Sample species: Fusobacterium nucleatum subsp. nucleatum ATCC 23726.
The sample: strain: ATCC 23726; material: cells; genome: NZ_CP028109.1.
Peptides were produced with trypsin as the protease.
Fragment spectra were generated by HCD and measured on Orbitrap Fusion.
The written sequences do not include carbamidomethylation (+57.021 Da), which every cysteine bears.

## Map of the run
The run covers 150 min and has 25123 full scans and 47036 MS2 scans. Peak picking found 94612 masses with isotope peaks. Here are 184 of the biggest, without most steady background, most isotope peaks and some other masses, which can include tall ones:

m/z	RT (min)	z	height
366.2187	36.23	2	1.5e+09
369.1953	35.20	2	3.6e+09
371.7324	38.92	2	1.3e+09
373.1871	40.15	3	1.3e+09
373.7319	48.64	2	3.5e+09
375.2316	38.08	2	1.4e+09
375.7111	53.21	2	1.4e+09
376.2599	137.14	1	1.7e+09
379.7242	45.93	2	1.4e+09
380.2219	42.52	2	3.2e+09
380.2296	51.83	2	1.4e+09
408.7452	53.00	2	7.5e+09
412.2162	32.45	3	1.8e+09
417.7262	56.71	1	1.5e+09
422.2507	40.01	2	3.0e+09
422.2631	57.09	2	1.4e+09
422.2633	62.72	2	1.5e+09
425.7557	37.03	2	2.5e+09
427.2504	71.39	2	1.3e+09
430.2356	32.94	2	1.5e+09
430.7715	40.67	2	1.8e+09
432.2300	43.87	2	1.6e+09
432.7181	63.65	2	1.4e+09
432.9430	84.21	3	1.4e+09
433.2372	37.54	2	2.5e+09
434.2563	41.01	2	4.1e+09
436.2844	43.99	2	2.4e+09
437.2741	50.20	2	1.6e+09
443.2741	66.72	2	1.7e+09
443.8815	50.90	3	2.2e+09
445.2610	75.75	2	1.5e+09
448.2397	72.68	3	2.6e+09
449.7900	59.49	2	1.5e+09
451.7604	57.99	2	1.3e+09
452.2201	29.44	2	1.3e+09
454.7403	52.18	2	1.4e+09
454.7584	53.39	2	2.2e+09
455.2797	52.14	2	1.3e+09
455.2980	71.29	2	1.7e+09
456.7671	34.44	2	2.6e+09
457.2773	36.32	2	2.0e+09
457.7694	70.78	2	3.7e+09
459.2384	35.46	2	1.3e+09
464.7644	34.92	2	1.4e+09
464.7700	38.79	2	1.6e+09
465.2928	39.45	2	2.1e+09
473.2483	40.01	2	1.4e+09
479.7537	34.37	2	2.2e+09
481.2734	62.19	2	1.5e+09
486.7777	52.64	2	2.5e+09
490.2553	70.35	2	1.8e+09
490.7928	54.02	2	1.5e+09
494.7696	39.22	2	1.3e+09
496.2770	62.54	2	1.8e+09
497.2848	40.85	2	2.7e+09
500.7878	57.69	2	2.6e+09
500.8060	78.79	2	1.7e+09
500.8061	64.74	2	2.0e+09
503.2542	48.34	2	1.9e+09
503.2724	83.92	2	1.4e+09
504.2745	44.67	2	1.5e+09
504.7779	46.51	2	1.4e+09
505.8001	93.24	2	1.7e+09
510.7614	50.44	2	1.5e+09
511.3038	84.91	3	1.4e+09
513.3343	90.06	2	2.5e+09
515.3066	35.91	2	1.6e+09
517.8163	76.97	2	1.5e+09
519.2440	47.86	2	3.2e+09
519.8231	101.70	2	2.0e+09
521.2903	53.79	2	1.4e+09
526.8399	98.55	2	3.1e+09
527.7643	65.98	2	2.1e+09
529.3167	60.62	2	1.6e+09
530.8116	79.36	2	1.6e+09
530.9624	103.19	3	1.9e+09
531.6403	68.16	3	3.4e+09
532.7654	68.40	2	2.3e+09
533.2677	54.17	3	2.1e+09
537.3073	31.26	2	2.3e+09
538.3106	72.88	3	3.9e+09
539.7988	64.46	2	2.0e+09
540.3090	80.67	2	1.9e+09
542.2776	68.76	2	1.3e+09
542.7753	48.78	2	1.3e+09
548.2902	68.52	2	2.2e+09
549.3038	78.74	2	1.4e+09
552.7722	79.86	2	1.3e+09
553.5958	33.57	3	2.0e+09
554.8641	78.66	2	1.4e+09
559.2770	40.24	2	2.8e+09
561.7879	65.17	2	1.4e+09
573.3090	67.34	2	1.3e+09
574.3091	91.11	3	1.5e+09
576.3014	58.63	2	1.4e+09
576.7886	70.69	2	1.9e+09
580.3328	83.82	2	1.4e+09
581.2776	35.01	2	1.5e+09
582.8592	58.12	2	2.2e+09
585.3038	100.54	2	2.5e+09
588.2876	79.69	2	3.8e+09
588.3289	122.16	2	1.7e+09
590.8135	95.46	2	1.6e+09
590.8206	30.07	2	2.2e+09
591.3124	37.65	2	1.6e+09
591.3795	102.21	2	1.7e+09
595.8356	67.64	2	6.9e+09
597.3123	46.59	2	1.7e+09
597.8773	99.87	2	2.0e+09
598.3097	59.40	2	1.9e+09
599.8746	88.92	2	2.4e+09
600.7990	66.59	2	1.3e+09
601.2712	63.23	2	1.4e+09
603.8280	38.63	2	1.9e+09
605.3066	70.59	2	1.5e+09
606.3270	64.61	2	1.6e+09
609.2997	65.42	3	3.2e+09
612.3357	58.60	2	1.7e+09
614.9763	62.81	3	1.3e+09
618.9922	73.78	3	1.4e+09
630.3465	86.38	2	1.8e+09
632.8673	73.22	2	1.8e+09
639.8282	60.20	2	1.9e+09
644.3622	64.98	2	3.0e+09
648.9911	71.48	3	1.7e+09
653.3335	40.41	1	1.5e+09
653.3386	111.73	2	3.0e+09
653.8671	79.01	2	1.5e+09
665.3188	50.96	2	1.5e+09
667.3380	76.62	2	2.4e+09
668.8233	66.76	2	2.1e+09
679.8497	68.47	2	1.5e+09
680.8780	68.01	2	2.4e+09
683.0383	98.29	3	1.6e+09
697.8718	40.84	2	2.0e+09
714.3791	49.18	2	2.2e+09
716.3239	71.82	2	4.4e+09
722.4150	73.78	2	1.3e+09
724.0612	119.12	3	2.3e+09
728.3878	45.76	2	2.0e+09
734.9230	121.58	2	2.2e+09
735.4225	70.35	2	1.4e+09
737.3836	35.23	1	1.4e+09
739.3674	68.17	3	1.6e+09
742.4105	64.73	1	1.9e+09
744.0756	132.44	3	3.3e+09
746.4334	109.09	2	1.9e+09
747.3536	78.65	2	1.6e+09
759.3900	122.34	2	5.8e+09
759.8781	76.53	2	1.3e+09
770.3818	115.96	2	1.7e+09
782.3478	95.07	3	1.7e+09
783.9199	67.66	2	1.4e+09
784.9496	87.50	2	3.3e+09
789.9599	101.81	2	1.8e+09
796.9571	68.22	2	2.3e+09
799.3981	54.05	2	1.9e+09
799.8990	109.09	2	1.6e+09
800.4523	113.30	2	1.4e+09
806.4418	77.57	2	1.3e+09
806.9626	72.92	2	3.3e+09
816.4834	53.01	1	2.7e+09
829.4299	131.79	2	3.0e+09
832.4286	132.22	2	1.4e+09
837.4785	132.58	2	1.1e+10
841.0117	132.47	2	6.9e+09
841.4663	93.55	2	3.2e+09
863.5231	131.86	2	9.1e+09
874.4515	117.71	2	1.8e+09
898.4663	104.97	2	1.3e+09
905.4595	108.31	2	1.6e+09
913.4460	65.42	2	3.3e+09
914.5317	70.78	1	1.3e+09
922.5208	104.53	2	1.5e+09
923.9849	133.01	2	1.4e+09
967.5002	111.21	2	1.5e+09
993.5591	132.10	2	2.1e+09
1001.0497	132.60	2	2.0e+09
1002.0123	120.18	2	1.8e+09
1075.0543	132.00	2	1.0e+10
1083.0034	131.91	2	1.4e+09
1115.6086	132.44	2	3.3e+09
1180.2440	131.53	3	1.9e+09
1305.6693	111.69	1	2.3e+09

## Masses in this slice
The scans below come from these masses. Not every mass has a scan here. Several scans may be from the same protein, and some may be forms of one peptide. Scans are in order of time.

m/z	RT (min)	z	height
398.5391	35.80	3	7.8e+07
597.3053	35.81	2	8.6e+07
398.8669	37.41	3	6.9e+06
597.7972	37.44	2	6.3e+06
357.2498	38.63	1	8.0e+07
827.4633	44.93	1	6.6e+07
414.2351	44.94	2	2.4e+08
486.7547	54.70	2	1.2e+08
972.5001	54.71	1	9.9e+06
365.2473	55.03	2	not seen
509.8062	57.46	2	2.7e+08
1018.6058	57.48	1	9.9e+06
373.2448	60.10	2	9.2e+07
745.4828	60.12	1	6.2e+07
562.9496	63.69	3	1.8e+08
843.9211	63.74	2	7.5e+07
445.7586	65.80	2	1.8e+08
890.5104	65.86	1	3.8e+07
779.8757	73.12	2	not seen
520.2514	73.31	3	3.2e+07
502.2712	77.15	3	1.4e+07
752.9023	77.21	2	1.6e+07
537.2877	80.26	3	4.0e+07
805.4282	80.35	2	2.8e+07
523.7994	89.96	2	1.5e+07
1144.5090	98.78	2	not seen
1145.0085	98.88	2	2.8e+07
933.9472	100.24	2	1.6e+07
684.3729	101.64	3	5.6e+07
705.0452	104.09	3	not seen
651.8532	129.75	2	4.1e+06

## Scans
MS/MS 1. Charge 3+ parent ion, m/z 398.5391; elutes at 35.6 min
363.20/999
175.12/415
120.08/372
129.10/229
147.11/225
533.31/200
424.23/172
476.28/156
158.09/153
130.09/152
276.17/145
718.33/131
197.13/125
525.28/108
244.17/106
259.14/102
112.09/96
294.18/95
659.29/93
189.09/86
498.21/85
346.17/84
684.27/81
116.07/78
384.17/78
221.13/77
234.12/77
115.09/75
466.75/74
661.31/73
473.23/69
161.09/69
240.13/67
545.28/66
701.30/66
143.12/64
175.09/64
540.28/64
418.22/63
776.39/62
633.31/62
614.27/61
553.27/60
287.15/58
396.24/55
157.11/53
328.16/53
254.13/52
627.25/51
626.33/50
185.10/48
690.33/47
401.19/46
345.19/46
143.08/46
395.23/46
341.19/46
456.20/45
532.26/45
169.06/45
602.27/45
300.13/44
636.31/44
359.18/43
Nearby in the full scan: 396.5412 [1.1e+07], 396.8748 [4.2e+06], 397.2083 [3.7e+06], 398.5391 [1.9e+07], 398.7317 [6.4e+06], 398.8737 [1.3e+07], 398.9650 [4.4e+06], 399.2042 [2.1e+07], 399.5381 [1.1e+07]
Best match: NFRNEGISTR
Assignment confidence: 0.99
Could also be: none in contention
Ion assignments: {"R-NH3 immonium": 112.09, "F immonium": 120.08, "y1-H2O": 157.11, "y1-NH3": 158.09, "internal-ST-CO": 161.09, "y1": 175.12, "internal-ST": 189.09, "a2": 234.12, "y2-NH3": 259.14, "y2": 276.17, "y3-H2O": 345.19, "y3-NH3": 346.17, "y3": 363.20, "b3-NH3": 401.19, "b3": 418.22, "y8(2+)": 466.75, "y4": 476.28, "b4": 532.26, "y5": 533.31, "y9(2+)": 540.28, "a5": 633.31, "b5": 661.31, "a6": 690.33, "b6-NH3": 701.30, "b6": 718.33, "y7": 776.39}

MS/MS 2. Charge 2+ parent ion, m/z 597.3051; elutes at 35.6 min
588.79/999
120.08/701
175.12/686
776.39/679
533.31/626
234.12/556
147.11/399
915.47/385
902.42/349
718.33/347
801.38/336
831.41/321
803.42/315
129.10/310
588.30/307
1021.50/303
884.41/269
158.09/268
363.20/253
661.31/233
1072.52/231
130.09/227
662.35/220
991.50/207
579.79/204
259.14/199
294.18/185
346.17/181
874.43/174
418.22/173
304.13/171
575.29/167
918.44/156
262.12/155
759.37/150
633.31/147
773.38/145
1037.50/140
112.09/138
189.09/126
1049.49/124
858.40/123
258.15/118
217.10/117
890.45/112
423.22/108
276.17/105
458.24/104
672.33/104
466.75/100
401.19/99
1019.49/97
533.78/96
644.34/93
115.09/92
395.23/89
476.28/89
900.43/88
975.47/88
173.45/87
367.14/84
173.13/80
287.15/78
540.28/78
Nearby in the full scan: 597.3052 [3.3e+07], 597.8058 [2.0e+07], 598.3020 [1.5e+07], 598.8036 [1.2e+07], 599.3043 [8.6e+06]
Same neutral mass as scan 1, at another charge and at about the same time. Shared peaks include scan 1's y1, y2, y3, y4, y5, y7, y8(2+) and y9(2+).
Best match: NFRNEGISTR
Assignment confidence: 0.99
Could also be: none in contention
Ion assignments: {"R-NH3 immonium": 112.09, "F immonium": 120.08, "y1-NH3": 158.09, "y1": 175.12, "internal-ST": 189.09, "a2": 234.12, "internal-GIS": 258.15, "y2-NH3": 259.14, "b2": 262.12, "y2": 276.17, "y3-NH3": 346.17, "y3": 363.20, "b3-NH3": 401.19, "b3": 418.22, "y8-NH3(2+)": 458.24, "y8(2+)": 466.75, "y4": 476.28, "y5": 533.31, "y9(2+)": 540.28, "precursor-H2O(2+)": 588.30, "precursor-NH3(2+)": 588.79, "a5": 633.31, "y6-H2O": 644.34, "b5": 661.31, "y6": 662.35, "b6": 718.33, "y7-NH3": 759.37, "y7": 776.39, "a7": 803.42, "b7": 831.41, "a8": 890.45, "b8-H2O": 900.43, "y8-NH3": 915.47, "b8": 918.44, "a9": 991.50, "b9": 1019.49}
Probably co-isolated: EGVRETETFK/2 at m/z 598.30, with y1 147.11, y2 294.18, y3 395.23, b6 672.33, b7 801.38, b8 902.42, b9 1049.49

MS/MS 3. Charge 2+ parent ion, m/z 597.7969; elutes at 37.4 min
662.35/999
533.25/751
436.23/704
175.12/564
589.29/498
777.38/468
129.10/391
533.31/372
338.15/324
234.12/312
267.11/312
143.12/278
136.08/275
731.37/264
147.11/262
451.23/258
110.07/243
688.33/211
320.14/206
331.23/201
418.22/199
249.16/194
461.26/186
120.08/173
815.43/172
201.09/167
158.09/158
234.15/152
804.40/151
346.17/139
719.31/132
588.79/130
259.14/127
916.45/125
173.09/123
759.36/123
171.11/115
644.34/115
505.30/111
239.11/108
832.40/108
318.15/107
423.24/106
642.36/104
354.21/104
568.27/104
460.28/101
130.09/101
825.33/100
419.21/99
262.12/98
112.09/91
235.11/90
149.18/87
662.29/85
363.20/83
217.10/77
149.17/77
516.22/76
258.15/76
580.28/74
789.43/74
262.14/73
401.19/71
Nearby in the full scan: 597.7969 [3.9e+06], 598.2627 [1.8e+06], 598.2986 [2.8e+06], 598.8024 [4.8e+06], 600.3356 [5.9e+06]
Relative to scan 2, this peptide measures about 0.98 Da heavier. Shared peaks include scan 2's b2, b3, y1, y3, y5 and y6. Moved by the same mass: scan 2's b5 to 662.29, b6 to 719.31, b7 to 832.40, y7 to 777.38.
Best match: NFRN[Deamidated]EGISTR
Assignment confidence: 0.99
Could also be: none in contention
Ion assignments: {"R-NH3 immonium": 112.09, "F immonium": 120.08, "internal-GI-CO": 143.12, "y1-NH3": 158.09, "internal-GI": 171.11, "y1": 175.12, "a2": 234.12, "internal-GIS": 258.15, "y2-NH3": 259.14, "b2": 262.12, "y3-NH3": 346.17, "y3": 363.20, "b3-NH3": 401.19, "b3": 418.22, "internal-FRN[Deamidated]": 419.21, "b4-NH3": 516.22, "b4": 533.25, "y5": 533.31, "precursor-H2O(2+)": 588.79, "precursor-NH3(2+)": 589.29, "y6-H2O": 644.34, "b5": 662.29, "y6": 662.35, "b6": 719.31, "y7-H2O": 759.36, "y7": 777.38, "a7": 804.40, "b7": 832.40, "y8-NH3": 916.45}

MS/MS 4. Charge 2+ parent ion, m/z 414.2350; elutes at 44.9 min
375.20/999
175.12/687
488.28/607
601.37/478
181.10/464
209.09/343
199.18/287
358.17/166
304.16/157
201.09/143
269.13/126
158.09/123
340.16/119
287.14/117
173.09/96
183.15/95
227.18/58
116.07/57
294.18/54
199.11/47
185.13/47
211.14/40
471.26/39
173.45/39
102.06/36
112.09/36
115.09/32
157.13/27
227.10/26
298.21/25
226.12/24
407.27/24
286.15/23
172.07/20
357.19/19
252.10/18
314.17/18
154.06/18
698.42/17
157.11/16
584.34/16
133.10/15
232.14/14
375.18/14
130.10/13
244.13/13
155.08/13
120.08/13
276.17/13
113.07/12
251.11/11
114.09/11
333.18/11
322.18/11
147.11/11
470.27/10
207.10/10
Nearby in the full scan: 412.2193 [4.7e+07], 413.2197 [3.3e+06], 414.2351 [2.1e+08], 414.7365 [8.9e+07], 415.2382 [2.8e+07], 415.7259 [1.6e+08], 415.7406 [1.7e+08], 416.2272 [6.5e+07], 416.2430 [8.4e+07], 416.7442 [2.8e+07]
Best match: EPLIAER
Assignment confidence: 0.99
Could also be: none in contention
Ion assignments: {"a1": 102.06, "R-NH3 immonium": 112.09, "y1-H2O": 157.11, "internal-IA-CO": 157.13, "y1-NH3": 158.09, "internal-AE-CO": 173.09, "y1": 175.12, "internal-PL-CO": 183.15, "internal-IA": 185.13, "a2": 199.11, "internal-LI-CO": 199.18, "internal-AE": 201.09, "b2-H2O": 209.09, "internal-PL": 211.14, "b2": 227.10, "internal-LI": 227.18, "y2-H2O": 286.15, "y2-NH3": 287.14, "internal-LIA": 298.21, "y2": 304.16, "internal-IAE": 314.17, "b3-H2O": 322.18, "y3-H2O": 357.19, "y3-NH3": 358.17, "y3": 375.20, "y4-H2O": 470.27, "y4-NH3": 471.26, "y4": 488.28, "y5-NH3": 584.34, "y5": 601.37, "y6": 698.42}

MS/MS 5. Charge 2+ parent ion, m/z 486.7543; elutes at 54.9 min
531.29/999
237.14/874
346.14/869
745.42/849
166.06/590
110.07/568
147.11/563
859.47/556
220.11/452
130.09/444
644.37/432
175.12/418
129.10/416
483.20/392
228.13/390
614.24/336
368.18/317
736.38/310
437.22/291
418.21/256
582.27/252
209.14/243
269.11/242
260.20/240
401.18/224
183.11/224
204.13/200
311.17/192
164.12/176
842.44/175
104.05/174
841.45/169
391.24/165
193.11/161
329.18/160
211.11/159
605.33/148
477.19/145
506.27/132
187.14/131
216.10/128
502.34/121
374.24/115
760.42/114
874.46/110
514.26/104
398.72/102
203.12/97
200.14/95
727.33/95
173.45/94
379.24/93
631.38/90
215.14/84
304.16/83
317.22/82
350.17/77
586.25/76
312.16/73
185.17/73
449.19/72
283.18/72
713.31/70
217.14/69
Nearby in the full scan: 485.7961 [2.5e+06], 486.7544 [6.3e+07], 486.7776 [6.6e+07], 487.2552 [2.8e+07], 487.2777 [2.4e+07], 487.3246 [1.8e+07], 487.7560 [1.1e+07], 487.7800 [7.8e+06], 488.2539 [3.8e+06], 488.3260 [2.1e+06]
Best match: VHMVDMIK
Assignment confidence: 0.99
Could also be: none in contention
Ion assignments: {"M immonium": 104.05, "H immonium": 110.07, "y1-H2O": 129.10, "y1-NH3": 130.09, "y1": 147.11, "a2": 209.14, "b2": 237.14, "y2": 260.20, "internal-MVD": 346.14, "b3-H2O": 350.17, "b3": 368.18, "y3": 391.24, "y7(2+)": 437.22, "internal-MVDM": 477.19, "internal-HMVD": 483.20, "y4": 506.27, "b5": 582.27, "y5": 605.33, "b6": 713.31, "y6": 736.38}
Probably co-isolated: INTILNER/2 at m/z 486.78, with y1 175.12, b2 228.13, y2 304.16, b3 329.18, y3 418.21, y4 531.29, y5 644.37, y6 745.42, y7 859.47

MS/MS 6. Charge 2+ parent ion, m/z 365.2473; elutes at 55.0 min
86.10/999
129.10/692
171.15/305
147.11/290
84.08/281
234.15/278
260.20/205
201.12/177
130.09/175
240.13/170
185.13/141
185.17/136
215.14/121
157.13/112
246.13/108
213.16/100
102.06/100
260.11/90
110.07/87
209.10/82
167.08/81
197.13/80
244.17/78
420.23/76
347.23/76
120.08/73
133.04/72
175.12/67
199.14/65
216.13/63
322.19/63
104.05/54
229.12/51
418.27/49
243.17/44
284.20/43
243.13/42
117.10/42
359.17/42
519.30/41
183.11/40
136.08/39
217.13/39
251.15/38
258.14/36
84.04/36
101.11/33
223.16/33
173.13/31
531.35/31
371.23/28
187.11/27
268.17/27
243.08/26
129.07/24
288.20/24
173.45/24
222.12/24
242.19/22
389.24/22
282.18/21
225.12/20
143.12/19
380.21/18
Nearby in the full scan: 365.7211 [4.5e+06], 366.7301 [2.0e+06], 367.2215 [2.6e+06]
Best match: VVLALSK
Assignment confidence: 0.98
Could also be: none in contention
Ion assignments: {"K-NH3 immonium": 84.08, "L/I immonium": 86.10, "K immonium": 101.11, "y1-H2O": 129.10, "y1-NH3": 130.09, "y1": 147.11, "a2": 171.15, "b2": 199.14, "y4-NH3(2+)": 201.12, "y2-H2O": 216.13, "y2": 234.15, "internal-VLA": 284.20, "y3": 347.23, "y4": 418.27, "y5": 531.35}

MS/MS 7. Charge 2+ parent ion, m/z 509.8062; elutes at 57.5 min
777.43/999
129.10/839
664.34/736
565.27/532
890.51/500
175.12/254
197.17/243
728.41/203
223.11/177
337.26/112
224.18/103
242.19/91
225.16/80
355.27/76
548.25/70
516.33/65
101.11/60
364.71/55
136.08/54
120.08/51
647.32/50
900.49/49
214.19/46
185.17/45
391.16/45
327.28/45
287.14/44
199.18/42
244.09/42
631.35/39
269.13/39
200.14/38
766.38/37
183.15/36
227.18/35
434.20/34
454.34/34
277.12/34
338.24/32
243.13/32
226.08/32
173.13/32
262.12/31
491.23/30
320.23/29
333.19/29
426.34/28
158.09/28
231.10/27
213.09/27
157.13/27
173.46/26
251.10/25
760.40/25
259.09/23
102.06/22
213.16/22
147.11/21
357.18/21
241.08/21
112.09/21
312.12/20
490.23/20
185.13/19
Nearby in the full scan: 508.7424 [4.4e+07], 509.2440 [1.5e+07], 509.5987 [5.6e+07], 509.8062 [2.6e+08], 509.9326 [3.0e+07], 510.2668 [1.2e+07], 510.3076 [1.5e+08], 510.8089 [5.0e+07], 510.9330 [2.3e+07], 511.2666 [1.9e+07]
Best match: KLIVGGFER
Assignment confidence: 0.99
Could also be: none in contention
Ion assignments: {"a1": 101.11, "E immonium": 102.06, "R-NH3 immonium": 112.09, "F immonium": 120.08, "y1-NH3": 158.09, "y1": 175.12, "internal-IV-CO": 185.17, "internal-LI-CO": 199.18, "internal-IV": 213.16, "a2": 214.19, "b2-H2O": 224.18, "b2-NH3": 225.16, "internal-LI": 227.18, "b2": 242.19, "internal-GGF": 262.12, "internal-FE": 277.12, "y2-NH3": 287.14, "a3": 327.28, "b3-H2O": 337.26, "b3-NH3": 338.24, "b3": 355.27, "internal-GGFE": 391.16, "a4": 426.34, "y3-NH3": 434.20, "b4": 454.34, "y4-NH3": 491.23, "y5-NH3": 548.25, "y5": 565.27, "y6-NH3": 647.32, "y6": 664.34, "y7-NH3": 760.40, "y7": 777.43, "y8": 890.51}

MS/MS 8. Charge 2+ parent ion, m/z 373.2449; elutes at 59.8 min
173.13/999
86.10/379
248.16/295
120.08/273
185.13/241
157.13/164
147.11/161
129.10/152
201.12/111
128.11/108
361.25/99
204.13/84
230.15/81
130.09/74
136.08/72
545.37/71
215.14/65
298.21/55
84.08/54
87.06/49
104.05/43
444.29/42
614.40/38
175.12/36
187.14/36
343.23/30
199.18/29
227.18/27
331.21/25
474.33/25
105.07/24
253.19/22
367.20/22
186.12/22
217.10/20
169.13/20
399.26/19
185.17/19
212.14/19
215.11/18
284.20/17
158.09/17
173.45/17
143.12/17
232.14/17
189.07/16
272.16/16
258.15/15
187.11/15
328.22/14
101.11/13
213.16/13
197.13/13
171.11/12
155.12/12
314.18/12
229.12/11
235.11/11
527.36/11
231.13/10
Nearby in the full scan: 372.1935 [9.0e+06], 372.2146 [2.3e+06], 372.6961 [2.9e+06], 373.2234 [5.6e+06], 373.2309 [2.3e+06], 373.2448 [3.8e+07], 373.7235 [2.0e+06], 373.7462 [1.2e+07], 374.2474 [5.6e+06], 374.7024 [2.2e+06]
Best match: SIALLTK
Assignment confidence: 0.98
Could also be: none in contention
Ion assignments: {"K-NH3 immonium": 84.08, "L/I immonium": 86.10, "K immonium": 101.11, "y1-H2O": 129.10, "y1-NH3": 130.09, "y1": 147.11, "internal-IA-CO": 157.13, "a2": 173.13, "internal-IA": 185.13, "internal-LT-CO": 187.14, "internal-LT-H2O": 197.13, "internal-LL-CO": 199.18, "b2": 201.12, "internal-LT": 215.14, "internal-LL": 227.18, "y2-H2O": 230.15, "y2-NH3": 231.13, "y2": 248.16, "b3": 272.16, "internal-IAL": 298.21, "internal-LLT": 328.22, "y3-H2O": 343.23, "y3": 361.25, "internal-ALLT": 399.26, "y4": 474.33, "y5-H2O": 527.36, "y5": 545.37}

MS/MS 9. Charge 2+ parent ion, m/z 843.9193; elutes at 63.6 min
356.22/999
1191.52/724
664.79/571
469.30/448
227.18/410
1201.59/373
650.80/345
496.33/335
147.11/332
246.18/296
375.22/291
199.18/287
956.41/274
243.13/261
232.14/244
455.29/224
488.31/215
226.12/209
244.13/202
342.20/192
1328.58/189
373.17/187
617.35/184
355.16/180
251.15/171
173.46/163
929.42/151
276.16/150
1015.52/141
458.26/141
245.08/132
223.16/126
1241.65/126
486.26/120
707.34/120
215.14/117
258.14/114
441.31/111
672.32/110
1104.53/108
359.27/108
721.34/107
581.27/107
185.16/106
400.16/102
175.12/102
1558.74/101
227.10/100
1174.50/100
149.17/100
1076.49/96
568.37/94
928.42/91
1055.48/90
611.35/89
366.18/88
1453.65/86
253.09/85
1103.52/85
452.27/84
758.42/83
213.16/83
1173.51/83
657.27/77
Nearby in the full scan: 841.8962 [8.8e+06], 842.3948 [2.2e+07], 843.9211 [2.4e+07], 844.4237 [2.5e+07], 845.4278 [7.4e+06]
Best match: KDELGEEQFDHIVK
Assignment confidence: 0.50
Could also be: KDEIGEEQFDHIVK (0.50)
Leucine and isoleucine cannot be told apart here.
Ion assignments, assuming the first: {"y1": 147.11, "internal-IV-CO": 185.16, "internal-IV": 213.16, "internal-EL-CO": 215.14, "internal-HI-CO": 223.16, "b2-H2O": 226.12, "b2-NH3": 227.10, "internal-EL": 243.13, "b2": 244.13, "internal-DE": 245.08, "y2": 246.18, "internal-HI": 251.15, "internal-DH": 253.09, "b3-H2O": 355.16, "y3": 359.27, "internal-DHI": 366.18, "b3": 373.17, "internal-FDH": 400.16, "a4": 458.26, "b4": 486.26, "y4": 496.33, "y5": 611.35, "b11(2+)": 664.79, "b6": 672.32, "b12(2+)": 721.34, "y6": 758.42, "b8": 929.42, "y8": 1015.52, "b9": 1076.49, "b10-H2O": 1173.51, "b10-NH3": 1174.50, "b10": 1191.52, "y10": 1201.59, "b11": 1328.58, "y13": 1558.74}

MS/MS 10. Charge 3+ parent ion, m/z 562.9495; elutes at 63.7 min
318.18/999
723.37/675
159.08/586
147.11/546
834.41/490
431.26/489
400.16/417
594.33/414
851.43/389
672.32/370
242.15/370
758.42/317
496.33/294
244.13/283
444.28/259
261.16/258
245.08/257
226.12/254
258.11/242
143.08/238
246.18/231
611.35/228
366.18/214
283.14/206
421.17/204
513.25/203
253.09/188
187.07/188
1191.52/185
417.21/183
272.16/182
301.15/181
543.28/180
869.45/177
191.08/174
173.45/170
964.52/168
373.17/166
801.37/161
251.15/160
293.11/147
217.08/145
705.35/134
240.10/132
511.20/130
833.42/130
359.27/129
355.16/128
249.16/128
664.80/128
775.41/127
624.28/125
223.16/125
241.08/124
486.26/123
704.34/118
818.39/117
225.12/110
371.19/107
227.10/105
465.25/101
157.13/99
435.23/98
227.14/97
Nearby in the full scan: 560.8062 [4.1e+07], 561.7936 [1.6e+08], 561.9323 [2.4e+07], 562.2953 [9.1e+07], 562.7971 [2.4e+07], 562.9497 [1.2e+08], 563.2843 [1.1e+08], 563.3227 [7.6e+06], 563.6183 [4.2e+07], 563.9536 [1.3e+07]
Best match: KDELGEEQFDHIVK
Assignment confidence: 0.50
Could also be: KDEIGEEQFDHIVK (0.50)
Leucine and isoleucine cannot be told apart here.
Ion assignments, assuming the first: {"y1": 147.11, "b2-H2O": 226.12, "b2-NH3": 227.10, "b2": 244.13, "y2": 246.18, "b3-H2O": 355.16, "y3": 359.27, "internal-DHI": 366.18, "b3": 373.17, "internal-FDH": 400.16, "y7-NH3(2+)": 435.23, "internal-DHIV": 465.25, "b4": 486.26, "y4": 496.33, "internal-FDHI": 513.25, "b5": 543.28, "y5-NH3": 594.33, "y5": 611.35, "b11(2+)": 664.80, "b6": 672.32, "y6": 758.42, "b7": 801.37, "y7-NH3": 869.45, "b10": 1191.52}
Probably co-isolated: SALQEYIGNK/2 at m/z 561.79, with b2 159.08, y2 261.16, b3 272.16, y3 318.18, y4 431.26, y6 723.37, y7 851.43, y8 964.52

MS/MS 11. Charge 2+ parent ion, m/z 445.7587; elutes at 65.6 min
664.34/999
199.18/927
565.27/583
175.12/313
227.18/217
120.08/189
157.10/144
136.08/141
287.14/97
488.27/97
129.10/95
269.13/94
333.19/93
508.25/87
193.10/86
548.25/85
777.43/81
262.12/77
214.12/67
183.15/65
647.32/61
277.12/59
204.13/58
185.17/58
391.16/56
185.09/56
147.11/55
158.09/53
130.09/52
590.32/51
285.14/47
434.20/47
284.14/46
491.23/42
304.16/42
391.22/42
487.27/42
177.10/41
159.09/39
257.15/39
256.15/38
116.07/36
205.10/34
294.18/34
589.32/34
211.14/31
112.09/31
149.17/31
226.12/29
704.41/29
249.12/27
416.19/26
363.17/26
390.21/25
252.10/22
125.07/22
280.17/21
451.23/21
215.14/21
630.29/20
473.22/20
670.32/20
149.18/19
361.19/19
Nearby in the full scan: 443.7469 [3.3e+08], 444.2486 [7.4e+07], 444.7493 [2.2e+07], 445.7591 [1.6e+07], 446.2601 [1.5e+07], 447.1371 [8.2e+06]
Relative to scan 7, this peptide measures about 128.10 Da lighter. Recurring here: scan 7's y1, y5, y6 and y7. Moved by the same mass: that scan's b3 to 227.18 (b2 here).
Best match: LIVGGFER
Assignment confidence: 0.99
Could also be: none in contention
Ion assignments: {"R-NH3 immonium": 112.09, "F immonium": 120.08, "internal-VG-CO": 129.10, "internal-VG": 157.10, "y1-NH3": 158.09, "y1": 175.12, "internal-GF-CO": 177.10, "a2": 199.18, "internal-GF": 205.10, "internal-VGG": 214.12, "b2": 227.18, "internal-FE-CO": 249.12, "internal-GGF": 262.12, "internal-FE": 277.12, "y2-NH3": 287.14, "y2": 304.16, "internal-VGGF": 361.19, "internal-GGFE": 391.16, "y3-NH3": 434.20, "y3": 451.23, "y4-NH3": 491.23, "y4": 508.25, "y5-NH3": 548.25, "y5": 565.27, "y6-NH3": 647.32, "y6": 664.34, "y7": 777.43}

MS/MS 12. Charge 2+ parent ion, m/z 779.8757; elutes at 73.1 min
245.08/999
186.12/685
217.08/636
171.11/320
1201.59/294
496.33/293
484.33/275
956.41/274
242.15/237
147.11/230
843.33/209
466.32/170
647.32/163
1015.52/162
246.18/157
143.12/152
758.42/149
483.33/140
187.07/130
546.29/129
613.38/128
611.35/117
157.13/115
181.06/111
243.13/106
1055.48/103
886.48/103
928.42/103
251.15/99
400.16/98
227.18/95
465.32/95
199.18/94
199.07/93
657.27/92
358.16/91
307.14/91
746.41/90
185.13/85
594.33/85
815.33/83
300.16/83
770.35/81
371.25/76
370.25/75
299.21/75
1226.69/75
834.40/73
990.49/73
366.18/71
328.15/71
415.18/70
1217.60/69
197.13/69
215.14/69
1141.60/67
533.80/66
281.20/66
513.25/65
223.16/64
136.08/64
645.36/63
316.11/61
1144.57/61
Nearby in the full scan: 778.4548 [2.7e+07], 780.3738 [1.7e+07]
Best match: DELGEEQFDHIVK
Assignment confidence: 0.50
Could also be: DEIGEEQFDHIVK (0.50)
Leucine and isoleucine cannot be told apart here.
Ion assignments, assuming the first: {"y1": 147.11, "a2": 217.08, "b2": 245.08, "y2": 246.18, "internal-ELG": 300.16, "internal-GEE": 316.11, "b3": 358.16, "internal-DHI": 366.18, "internal-FDH": 400.16, "b4": 415.18, "y4": 496.33, "internal-FDHI": 513.25, "y5": 611.35, "y6": 758.42, "y7": 886.48, "y8": 1015.52, "y9": 1144.57, "y10": 1201.59}

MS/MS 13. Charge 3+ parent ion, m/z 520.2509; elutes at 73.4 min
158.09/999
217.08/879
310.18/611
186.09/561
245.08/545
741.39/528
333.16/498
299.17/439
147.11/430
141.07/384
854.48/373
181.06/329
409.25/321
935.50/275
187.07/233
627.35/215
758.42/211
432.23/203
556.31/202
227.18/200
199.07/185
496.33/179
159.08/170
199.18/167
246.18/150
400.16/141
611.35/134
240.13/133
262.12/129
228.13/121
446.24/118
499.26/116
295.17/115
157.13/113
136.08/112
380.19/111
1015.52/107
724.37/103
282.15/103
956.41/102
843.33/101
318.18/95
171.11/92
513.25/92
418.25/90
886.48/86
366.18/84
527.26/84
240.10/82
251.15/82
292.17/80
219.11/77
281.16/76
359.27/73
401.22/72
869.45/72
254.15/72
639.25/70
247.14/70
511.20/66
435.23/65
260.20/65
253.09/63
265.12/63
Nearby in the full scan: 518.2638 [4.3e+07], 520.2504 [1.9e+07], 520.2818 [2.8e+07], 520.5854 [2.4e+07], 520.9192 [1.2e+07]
Best match: DELGEEQFDHIVK
Assignment confidence: 0.50
Could also be: DEIGEEQFDHIVK (0.50)
Leucine and isoleucine cannot be told apart here.
Ion assignments, assuming the first: {"y1": 147.11, "a2": 217.08, "b2": 245.08, "y2": 246.18, "y3": 359.27, "internal-DHI": 366.18, "internal-FDH": 400.16, "y7-NH3(2+)": 435.23, "y4": 496.33, "y8-H2O(2+)": 499.26, "internal-FDHI": 513.25, "y5": 611.35, "y6-NH3": 741.39, "y6": 758.42, "y7-NH3": 869.45, "y7": 886.48, "y8": 1015.52}
Probably co-isolated: NALNAFVYK/2 at m/z 520.28, with b2 186.09, b3 299.17, y2 310.18, y3 409.25, y4 556.31, y5 627.35, y7 854.48

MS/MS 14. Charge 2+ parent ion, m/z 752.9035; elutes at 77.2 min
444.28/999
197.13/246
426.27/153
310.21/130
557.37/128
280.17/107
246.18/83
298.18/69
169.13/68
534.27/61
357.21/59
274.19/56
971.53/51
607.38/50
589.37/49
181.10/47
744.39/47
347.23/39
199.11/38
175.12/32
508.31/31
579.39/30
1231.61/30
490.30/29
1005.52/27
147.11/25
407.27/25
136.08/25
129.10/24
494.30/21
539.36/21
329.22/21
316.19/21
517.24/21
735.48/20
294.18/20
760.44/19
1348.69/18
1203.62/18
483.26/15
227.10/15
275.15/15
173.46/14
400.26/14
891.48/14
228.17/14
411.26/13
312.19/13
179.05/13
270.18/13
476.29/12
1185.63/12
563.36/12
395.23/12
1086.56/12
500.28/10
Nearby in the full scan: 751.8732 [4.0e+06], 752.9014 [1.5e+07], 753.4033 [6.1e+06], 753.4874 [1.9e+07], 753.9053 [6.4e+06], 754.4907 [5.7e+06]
Best match: RYVDLIMNPEVR
Assignment confidence: 0.90
Could also be: none in contention
Ion assignments: {"Y immonium": 136.08, "y1": 175.12, "y2": 274.19, "y4-NH3": 483.26, "y4": 500.28, "b4-NH3": 517.24, "b4": 534.27, "precursor-NH3(2+)": 744.39, "b6": 760.44, "b7": 891.48, "y8": 971.53, "b8": 1005.52, "y9": 1086.56, "y10": 1185.63, "a10": 1203.62, "b10": 1231.61, "y11": 1348.69}

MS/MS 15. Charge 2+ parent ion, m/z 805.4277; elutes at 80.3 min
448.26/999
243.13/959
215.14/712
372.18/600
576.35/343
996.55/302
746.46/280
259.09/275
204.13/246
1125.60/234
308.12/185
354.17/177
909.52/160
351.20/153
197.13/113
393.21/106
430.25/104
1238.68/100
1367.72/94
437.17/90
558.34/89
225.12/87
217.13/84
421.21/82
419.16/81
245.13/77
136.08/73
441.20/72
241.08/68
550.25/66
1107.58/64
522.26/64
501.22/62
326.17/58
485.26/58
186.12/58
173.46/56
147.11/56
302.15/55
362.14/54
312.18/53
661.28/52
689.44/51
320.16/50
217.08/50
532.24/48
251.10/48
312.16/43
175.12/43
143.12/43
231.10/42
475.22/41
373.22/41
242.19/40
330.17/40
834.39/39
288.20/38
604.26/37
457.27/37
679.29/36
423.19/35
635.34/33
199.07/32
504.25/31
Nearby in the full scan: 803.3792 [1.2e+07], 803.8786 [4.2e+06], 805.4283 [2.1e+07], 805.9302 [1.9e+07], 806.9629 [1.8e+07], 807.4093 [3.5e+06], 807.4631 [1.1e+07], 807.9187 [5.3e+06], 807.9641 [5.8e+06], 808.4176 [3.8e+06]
Best match: IEELESYGIKPFGK
Assignment confidence: 0.99
Could also be: none in contention
Ion assignments: {"Y immonium": 136.08, "y1": 147.11, "y2-H2O": 186.12, "internal-ES-H2O": 199.07, "y2": 204.13, "a2": 215.14, "internal-ES": 217.08, "internal-PF-CO": 217.13, "b2-H2O": 225.12, "internal-EE-CO": 231.10, "internal-EE-H2O": 241.08, "internal-IK": 242.19, "b2": 243.13, "internal-PF": 245.13, "internal-SY": 251.10, "internal-EE": 259.09, "internal-PFG": 302.15, "internal-SYG": 308.12, "internal-LES-H2O": 312.16, "internal-LES": 330.17, "y3": 351.20, "b3-H2O": 354.17, "b3": 372.18, "internal-KPF": 373.22, "internal-SYGI": 421.21, "y4-H2O": 430.25, "internal-ESYG": 437.17, "y4": 448.26, "a4": 457.27, "b4": 485.26, "internal-EELE": 501.22, "y5": 576.35, "y6": 689.44, "y7": 746.46, "y8": 909.52, "y9": 996.55, "y10-H2O": 1107.58, "y10": 1125.60, "y11": 1238.68, "y12": 1367.72}

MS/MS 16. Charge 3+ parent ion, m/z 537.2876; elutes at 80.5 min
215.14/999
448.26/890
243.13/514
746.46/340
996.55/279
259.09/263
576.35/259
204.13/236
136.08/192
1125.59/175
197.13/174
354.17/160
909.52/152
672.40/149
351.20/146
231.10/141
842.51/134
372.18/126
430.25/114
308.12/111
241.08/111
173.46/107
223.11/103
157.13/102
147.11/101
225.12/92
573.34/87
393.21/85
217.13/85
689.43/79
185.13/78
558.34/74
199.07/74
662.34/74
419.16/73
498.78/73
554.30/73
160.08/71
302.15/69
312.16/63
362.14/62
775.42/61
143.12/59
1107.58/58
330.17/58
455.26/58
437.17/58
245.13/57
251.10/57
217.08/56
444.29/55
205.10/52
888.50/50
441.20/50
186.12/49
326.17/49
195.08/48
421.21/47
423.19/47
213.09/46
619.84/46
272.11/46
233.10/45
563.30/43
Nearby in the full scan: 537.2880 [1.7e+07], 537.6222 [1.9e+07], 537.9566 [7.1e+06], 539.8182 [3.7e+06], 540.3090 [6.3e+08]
Same neutral mass as scan 15, at another charge and at about the same time. Shared peaks include that scan's y3, y4, y5, y6, y7, y8, y9 and y10.
Best match: IEELESYGIKPFGK
Assignment confidence: 0.99
Could also be: none in contention
Ion assignments: {"Y immonium": 136.08, "y1": 147.11, "y2-H2O": 186.12, "internal-ES-H2O": 199.07, "y2": 204.13, "a2": 215.14, "internal-ES": 217.08, "internal-PF-CO": 217.13, "internal-SY-CO": 223.11, "b2-H2O": 225.12, "internal-EE-CO": 231.10, "internal-EE-H2O": 241.08, "b2": 243.13, "internal-PF": 245.13, "internal-SY": 251.10, "internal-EE": 259.09, "internal-PFG": 302.15, "internal-SYG": 308.12, "internal-LES-H2O": 312.16, "internal-LES": 330.17, "y3": 351.20, "b3-H2O": 354.17, "b3": 372.18, "internal-SYGI": 421.21, "y4-H2O": 430.25, "internal-ESYG": 437.17, "y4": 448.26, "y8(2+)": 455.26, "y9(2+)": 498.78, "y10-H2O(2+)": 554.30, "y10(2+)": 563.30, "y5": 576.35, "y11(2+)": 619.84, "y6-NH3": 672.40, "y6": 689.43, "y7": 746.46, "y8": 909.52, "y9": 996.55, "y10-H2O": 1107.58, "y10": 1125.59}

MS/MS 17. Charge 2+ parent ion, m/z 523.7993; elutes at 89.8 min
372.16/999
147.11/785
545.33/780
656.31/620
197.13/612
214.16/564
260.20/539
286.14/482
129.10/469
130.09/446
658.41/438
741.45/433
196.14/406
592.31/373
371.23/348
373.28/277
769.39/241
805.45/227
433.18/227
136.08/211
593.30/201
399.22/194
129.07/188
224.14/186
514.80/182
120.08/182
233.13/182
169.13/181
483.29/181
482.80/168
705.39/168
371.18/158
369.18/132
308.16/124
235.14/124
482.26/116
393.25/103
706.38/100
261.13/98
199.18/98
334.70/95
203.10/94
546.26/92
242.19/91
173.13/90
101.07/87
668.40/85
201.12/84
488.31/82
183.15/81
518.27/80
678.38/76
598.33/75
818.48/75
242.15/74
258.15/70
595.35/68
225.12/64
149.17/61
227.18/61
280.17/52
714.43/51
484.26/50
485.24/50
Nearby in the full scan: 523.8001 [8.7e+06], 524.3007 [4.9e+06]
Best match: QIM[Oxidation]IGDILK
Assignment confidence: 0.99
Could also be: none in contention
Ion assignments: {"a1": 101.07, "y1-H2O": 129.10, "y1-NH3": 130.09, "y1": 147.11, "internal-IL-CO": 199.18, "a2": 214.16, "b2-H2O": 224.14, "b2-NH3": 225.12, "internal-IL": 227.18, "internal-IM[Oxidation]-CO": 233.13, "b2": 242.15, "y2-H2O": 242.19, "y2": 260.20, "internal-IM[Oxidation]": 261.13, "internal-IGD": 286.14, "b3-H2O": 371.18, "b3-NH3": 372.16, "y3": 373.28, "internal-IGDI": 399.22, "internal-M[Oxidation]IGD": 433.18, "b4-H2O": 484.26, "b4-NH3": 485.24, "y4": 488.31, "precursor-H2O(2+)": 514.80, "y5": 545.33, "b6-H2O": 656.31, "y6": 658.41, "y7-CH4SO": 741.45, "b7-H2O": 769.39, "y7": 805.45}

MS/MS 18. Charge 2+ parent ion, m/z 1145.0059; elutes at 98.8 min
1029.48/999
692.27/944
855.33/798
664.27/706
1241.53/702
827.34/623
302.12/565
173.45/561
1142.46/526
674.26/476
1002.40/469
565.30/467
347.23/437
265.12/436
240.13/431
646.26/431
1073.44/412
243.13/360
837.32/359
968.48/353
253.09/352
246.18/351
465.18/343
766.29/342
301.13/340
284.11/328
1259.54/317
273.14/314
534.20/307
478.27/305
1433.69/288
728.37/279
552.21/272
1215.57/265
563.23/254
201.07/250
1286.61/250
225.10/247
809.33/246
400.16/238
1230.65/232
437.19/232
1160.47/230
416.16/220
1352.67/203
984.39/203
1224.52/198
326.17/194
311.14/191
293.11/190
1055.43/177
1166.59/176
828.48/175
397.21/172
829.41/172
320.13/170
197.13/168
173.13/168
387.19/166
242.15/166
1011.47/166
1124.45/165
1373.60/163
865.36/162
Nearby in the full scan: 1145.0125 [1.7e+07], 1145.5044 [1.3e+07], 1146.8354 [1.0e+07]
Best match: AGIGNEASGDNSSAFGFENTASGK as its M+1 isotope
Assignment confidence: 0.35
Could also be: none in contention
Ion assignments: {"b3": 242.15, "b10-NH3": 855.33, "y18-NH3(2+)": 865.36, "b12-H2O": 1055.43, "b12": 1073.44, "b13-H2O": 1142.46, "b13": 1160.47, "y12": 1215.57}

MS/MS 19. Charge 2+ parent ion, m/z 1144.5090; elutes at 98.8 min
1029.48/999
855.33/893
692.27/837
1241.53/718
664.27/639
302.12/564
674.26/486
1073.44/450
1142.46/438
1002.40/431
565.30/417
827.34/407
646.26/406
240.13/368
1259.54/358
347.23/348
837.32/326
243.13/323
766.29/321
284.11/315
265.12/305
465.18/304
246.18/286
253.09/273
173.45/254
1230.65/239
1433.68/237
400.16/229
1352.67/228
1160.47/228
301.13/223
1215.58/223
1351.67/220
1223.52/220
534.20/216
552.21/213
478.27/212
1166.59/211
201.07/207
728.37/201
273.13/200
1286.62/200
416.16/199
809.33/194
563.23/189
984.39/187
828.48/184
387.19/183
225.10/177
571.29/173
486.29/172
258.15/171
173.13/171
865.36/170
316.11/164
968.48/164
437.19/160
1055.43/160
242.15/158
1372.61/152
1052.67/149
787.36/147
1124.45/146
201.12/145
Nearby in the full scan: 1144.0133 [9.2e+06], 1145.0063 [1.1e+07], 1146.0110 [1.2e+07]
Best match: AGIGNEASGDNSSAFGFENTASGK
Assignment confidence: 0.30
Could also be: none in contention
Ion assignments: {"b3": 242.15, "b10-NH3": 855.33, "y18-NH3(2+)": 865.36, "b12-H2O": 1055.43, "b12": 1073.44, "b13-H2O": 1142.46, "b13": 1160.47, "y12": 1215.58}

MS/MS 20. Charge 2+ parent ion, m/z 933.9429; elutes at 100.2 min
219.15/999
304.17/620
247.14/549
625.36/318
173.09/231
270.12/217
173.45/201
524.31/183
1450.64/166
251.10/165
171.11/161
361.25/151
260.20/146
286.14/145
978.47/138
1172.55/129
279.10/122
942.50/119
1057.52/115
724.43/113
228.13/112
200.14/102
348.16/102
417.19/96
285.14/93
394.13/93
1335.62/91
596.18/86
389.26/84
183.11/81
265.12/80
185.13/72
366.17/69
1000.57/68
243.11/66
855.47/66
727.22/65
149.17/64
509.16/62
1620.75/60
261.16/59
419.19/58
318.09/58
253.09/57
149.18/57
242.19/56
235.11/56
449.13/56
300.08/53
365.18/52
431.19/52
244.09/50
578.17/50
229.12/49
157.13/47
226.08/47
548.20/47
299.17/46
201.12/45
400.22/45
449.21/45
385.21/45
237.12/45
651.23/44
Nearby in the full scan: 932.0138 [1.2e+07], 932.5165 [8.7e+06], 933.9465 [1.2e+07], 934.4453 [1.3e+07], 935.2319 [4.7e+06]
Best match: FVGIDYDDSMVTYTLK
Assignment confidence: 0.99
Could also be: none in contention
Ion assignments: {"internal-GI": 171.11, "internal-VT-H2O": 183.11, "internal-VT": 201.12, "a2": 219.15, "internal-ID": 229.12, "internal-TY-CO": 237.12, "y2-H2O": 242.19, "b2": 247.14, "internal-DY-CO": 251.10, "y2": 260.20, "internal-TY": 265.12, "internal-DY": 279.10, "internal-GID": 286.14, "internal-DDS-H2O": 300.08, "b3": 304.17, "internal-DDS": 318.09, "internal-TYT-H2O": 348.16, "y3": 361.25, "internal-TYT": 366.17, "internal-VGID": 385.21, "internal-DYD": 394.13, "internal-SMVT": 419.19, "internal-DDSM": 449.13, "internal-GIDY": 449.21, "internal-DYDD": 509.16, "y4": 524.31, "y5": 625.36, "y6": 724.43, "y7": 855.47, "y8": 942.50, "y9": 1057.52, "y10": 1172.55, "y11": 1335.62, "y12": 1450.64, "y14": 1620.75}

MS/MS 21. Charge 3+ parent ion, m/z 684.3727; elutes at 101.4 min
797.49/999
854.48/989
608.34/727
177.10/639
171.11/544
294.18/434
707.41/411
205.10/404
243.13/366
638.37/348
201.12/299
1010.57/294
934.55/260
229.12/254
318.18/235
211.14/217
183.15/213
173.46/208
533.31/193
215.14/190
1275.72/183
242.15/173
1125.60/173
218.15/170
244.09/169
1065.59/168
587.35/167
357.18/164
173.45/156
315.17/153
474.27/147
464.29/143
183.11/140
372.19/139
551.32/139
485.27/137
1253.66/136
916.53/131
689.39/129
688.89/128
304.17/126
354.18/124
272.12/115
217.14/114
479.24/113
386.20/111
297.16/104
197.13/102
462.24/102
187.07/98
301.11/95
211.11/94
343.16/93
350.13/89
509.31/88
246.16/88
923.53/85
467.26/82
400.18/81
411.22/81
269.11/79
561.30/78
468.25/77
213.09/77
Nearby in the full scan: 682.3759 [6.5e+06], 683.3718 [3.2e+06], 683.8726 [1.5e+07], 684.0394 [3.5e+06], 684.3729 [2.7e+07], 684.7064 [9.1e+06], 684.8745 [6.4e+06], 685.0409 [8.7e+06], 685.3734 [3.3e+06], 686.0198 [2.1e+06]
Best match: GFLEVETPIMHPILGGAAAK
Assignment confidence: 0.50
Could also be: GFLEVETPLMHPILGGAAAK (0.50)
Leucine and isoleucine cannot be told apart here.
Ion assignments, assuming the first: {"a2": 177.10, "y2-NH3": 201.12, "b2": 205.10, "y2": 218.15, "y7(2+)": 294.18, "b3": 318.18, "y6": 474.27, "internal-PIMH": 479.24, "internal-PILGGA": 509.31, "y7": 587.35, "y13(2+)": 638.37, "y14(2+)": 688.89, "y14(2+)+i": 689.39, "y9": 797.49, "y10": 934.55, "y11": 1065.59, "y13": 1275.72}

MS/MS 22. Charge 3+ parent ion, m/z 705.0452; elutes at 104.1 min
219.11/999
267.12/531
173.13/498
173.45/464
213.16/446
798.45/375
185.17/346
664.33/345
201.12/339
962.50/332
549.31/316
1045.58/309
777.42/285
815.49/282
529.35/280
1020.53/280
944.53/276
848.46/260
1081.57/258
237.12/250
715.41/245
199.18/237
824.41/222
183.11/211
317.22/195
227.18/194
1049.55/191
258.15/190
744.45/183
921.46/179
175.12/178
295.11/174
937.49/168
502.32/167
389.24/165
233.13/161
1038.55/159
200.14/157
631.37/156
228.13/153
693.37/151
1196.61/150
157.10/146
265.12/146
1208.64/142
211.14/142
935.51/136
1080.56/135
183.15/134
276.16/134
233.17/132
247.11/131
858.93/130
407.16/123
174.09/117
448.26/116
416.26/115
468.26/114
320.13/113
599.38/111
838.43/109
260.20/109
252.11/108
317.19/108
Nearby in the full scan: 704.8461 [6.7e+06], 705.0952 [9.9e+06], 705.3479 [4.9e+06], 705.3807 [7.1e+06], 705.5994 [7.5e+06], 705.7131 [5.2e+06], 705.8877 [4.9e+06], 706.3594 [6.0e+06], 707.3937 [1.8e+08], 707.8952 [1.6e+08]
Best match: VGAINHTMLTLNALDTMGIK
Assignment confidence: 0.99
Could also be: none in contention
Ion assignments: {"b2": 157.10, "a3": 200.14, "b3": 228.13, "y2": 260.20, "y3": 317.22, "y4": 448.26, "y5": 549.31, "y6": 664.33, "b7": 693.37, "y7": 777.42, "b8": 824.41, "y8": 848.46, "b9": 937.49, "y9": 962.50, "b10-H2O": 1020.53, "b10": 1038.55}
Probably co-isolated: YMGYKPSPLSGFDLFNHM[Oxidation]ADIVAAR/4 at m/z 704.84, with y1 175.12, b2 295.11, y3 317.19, y4 416.26, y5 529.35, y7 715.41

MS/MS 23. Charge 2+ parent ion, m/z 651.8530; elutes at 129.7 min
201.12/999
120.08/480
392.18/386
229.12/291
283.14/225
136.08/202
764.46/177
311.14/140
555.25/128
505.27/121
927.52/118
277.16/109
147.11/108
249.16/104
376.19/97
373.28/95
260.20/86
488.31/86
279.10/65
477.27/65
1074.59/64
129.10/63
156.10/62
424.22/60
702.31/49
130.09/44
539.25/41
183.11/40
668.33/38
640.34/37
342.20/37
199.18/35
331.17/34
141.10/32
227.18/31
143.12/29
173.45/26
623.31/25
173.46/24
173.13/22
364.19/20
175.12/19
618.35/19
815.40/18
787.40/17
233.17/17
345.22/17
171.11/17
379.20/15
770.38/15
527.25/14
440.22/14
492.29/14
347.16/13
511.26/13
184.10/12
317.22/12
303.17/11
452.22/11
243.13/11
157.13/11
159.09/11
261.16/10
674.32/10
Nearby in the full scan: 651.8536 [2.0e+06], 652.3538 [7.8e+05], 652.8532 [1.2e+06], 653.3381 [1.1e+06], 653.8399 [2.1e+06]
Best match: DIFYIYDLIK
Assignment confidence: 0.99
Could also be: none in contention
Ion assignments: {"F immonium": 120.08, "y1-H2O": 129.10, "y1-NH3": 130.09, "Y immonium": 136.08, "y1": 147.11, "internal-LI-CO": 199.18, "a2": 201.12, "internal-LI": 227.18, "b2": 229.12, "internal-IF-CO": 233.17, "internal-YI-CO": 249.16, "y2": 260.20, "internal-IF": 261.16, "internal-YI": 277.16, "internal-YD": 279.10, "internal-FY-CO": 283.14, "internal-FY": 311.14, "internal-DLI": 342.20, "y3": 373.28, "b3": 376.19, "internal-IYD": 392.18, "internal-IFY": 424.22, "internal-YIY": 440.22, "y4": 488.31, "internal-IYDL": 505.27, "a4": 511.26, "b4": 539.25, "internal-YIYD": 555.25, "y6": 764.46, "a6": 787.40, "b6": 815.40, "y7": 927.52, "y8": 1074.59}

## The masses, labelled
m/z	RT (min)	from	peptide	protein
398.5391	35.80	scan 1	NFRNEGISTR	lysS
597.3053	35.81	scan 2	NFRNEGISTR	lysS
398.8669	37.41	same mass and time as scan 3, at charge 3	NFRN[Deamidated]EGISTR	lysS
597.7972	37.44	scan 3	NFRN[Deamidated]EGISTR	lysS
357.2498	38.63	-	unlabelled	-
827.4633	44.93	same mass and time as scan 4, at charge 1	EPLIAER	lysS
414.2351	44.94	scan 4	EPLIAER	lysS
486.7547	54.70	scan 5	VHMVDMIK	lysS
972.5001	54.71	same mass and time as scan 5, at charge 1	VHMVDMIK	lysS
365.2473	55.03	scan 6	VVLALSK	bioD
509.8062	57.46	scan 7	KLIVGGFER	lysS
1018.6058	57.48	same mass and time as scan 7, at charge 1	KLIVGGFER	lysS
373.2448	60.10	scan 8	SIALLTK	lysS
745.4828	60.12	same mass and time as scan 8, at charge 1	SIALLTK	lysS
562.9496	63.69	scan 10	KDELGEEQFDHIVK (I or L uncertain)	lysS
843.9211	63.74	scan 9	KDELGEEQFDHIVK (I or L uncertain)	lysS
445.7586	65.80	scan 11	LIVGGFER	lysS
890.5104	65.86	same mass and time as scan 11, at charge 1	LIVGGFER	lysS
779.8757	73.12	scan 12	DELGEEQFDHIVK (I or L uncertain)	lysS
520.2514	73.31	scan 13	DELGEEQFDHIVK (I or L uncertain)	lysS
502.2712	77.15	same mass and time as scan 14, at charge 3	RYVDLIMNPEVR	lysS
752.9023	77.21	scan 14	RYVDLIMNPEVR	lysS
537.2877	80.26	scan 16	IEELESYGIKPFGK	lysS
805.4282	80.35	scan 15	IEELESYGIKPFGK	lysS
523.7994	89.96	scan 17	QIM[Oxidation]IGDILK	lysS
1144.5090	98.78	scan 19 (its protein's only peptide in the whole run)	AGIGNEASGDNSSAFGFENTASGK (only a guess)	Cell surface protein (Q8RG47), if the peptide is right (rests on one peptide)
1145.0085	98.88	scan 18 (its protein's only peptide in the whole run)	AGIGNEASGDNSSAFGFENTASGK as its M+1 isotope (only a guess)	Cell surface protein (Q8RG47), if the peptide is right (rests on one peptide)
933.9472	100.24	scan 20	FVGIDYDDSMVTYTLK	bioD
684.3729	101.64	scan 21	GFLEVETPIMHPILGGAAAK (I or L uncertain)	lysS
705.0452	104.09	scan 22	VGAINHTMLTLNALDTMGIK	bioD
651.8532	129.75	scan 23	DIFYIYDLIK	bioD

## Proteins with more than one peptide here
- Scans 1, 2, 3, 4, 5, 7, 8, 9, 10, 11, 12, 13, 14, 15, 16, 17 and 21: 12 peptides of Lysine--tRNA ligase (lysS, Q8RG52). These scans cover residues 11-17, 21-34, 39-47, 89-102, 130-136, 158-169, 190-209, 234-242, 249-258 and 314-321 of its 493 residues.
- Scans 6, 20, 22 and 23: 4 peptides of ATP-dependent dethiobiotin synthetase BioD (bioD, Q8RET9). These scans cover residues 61-76, 126-135, 149-168 and 189-195 of its 219 residues.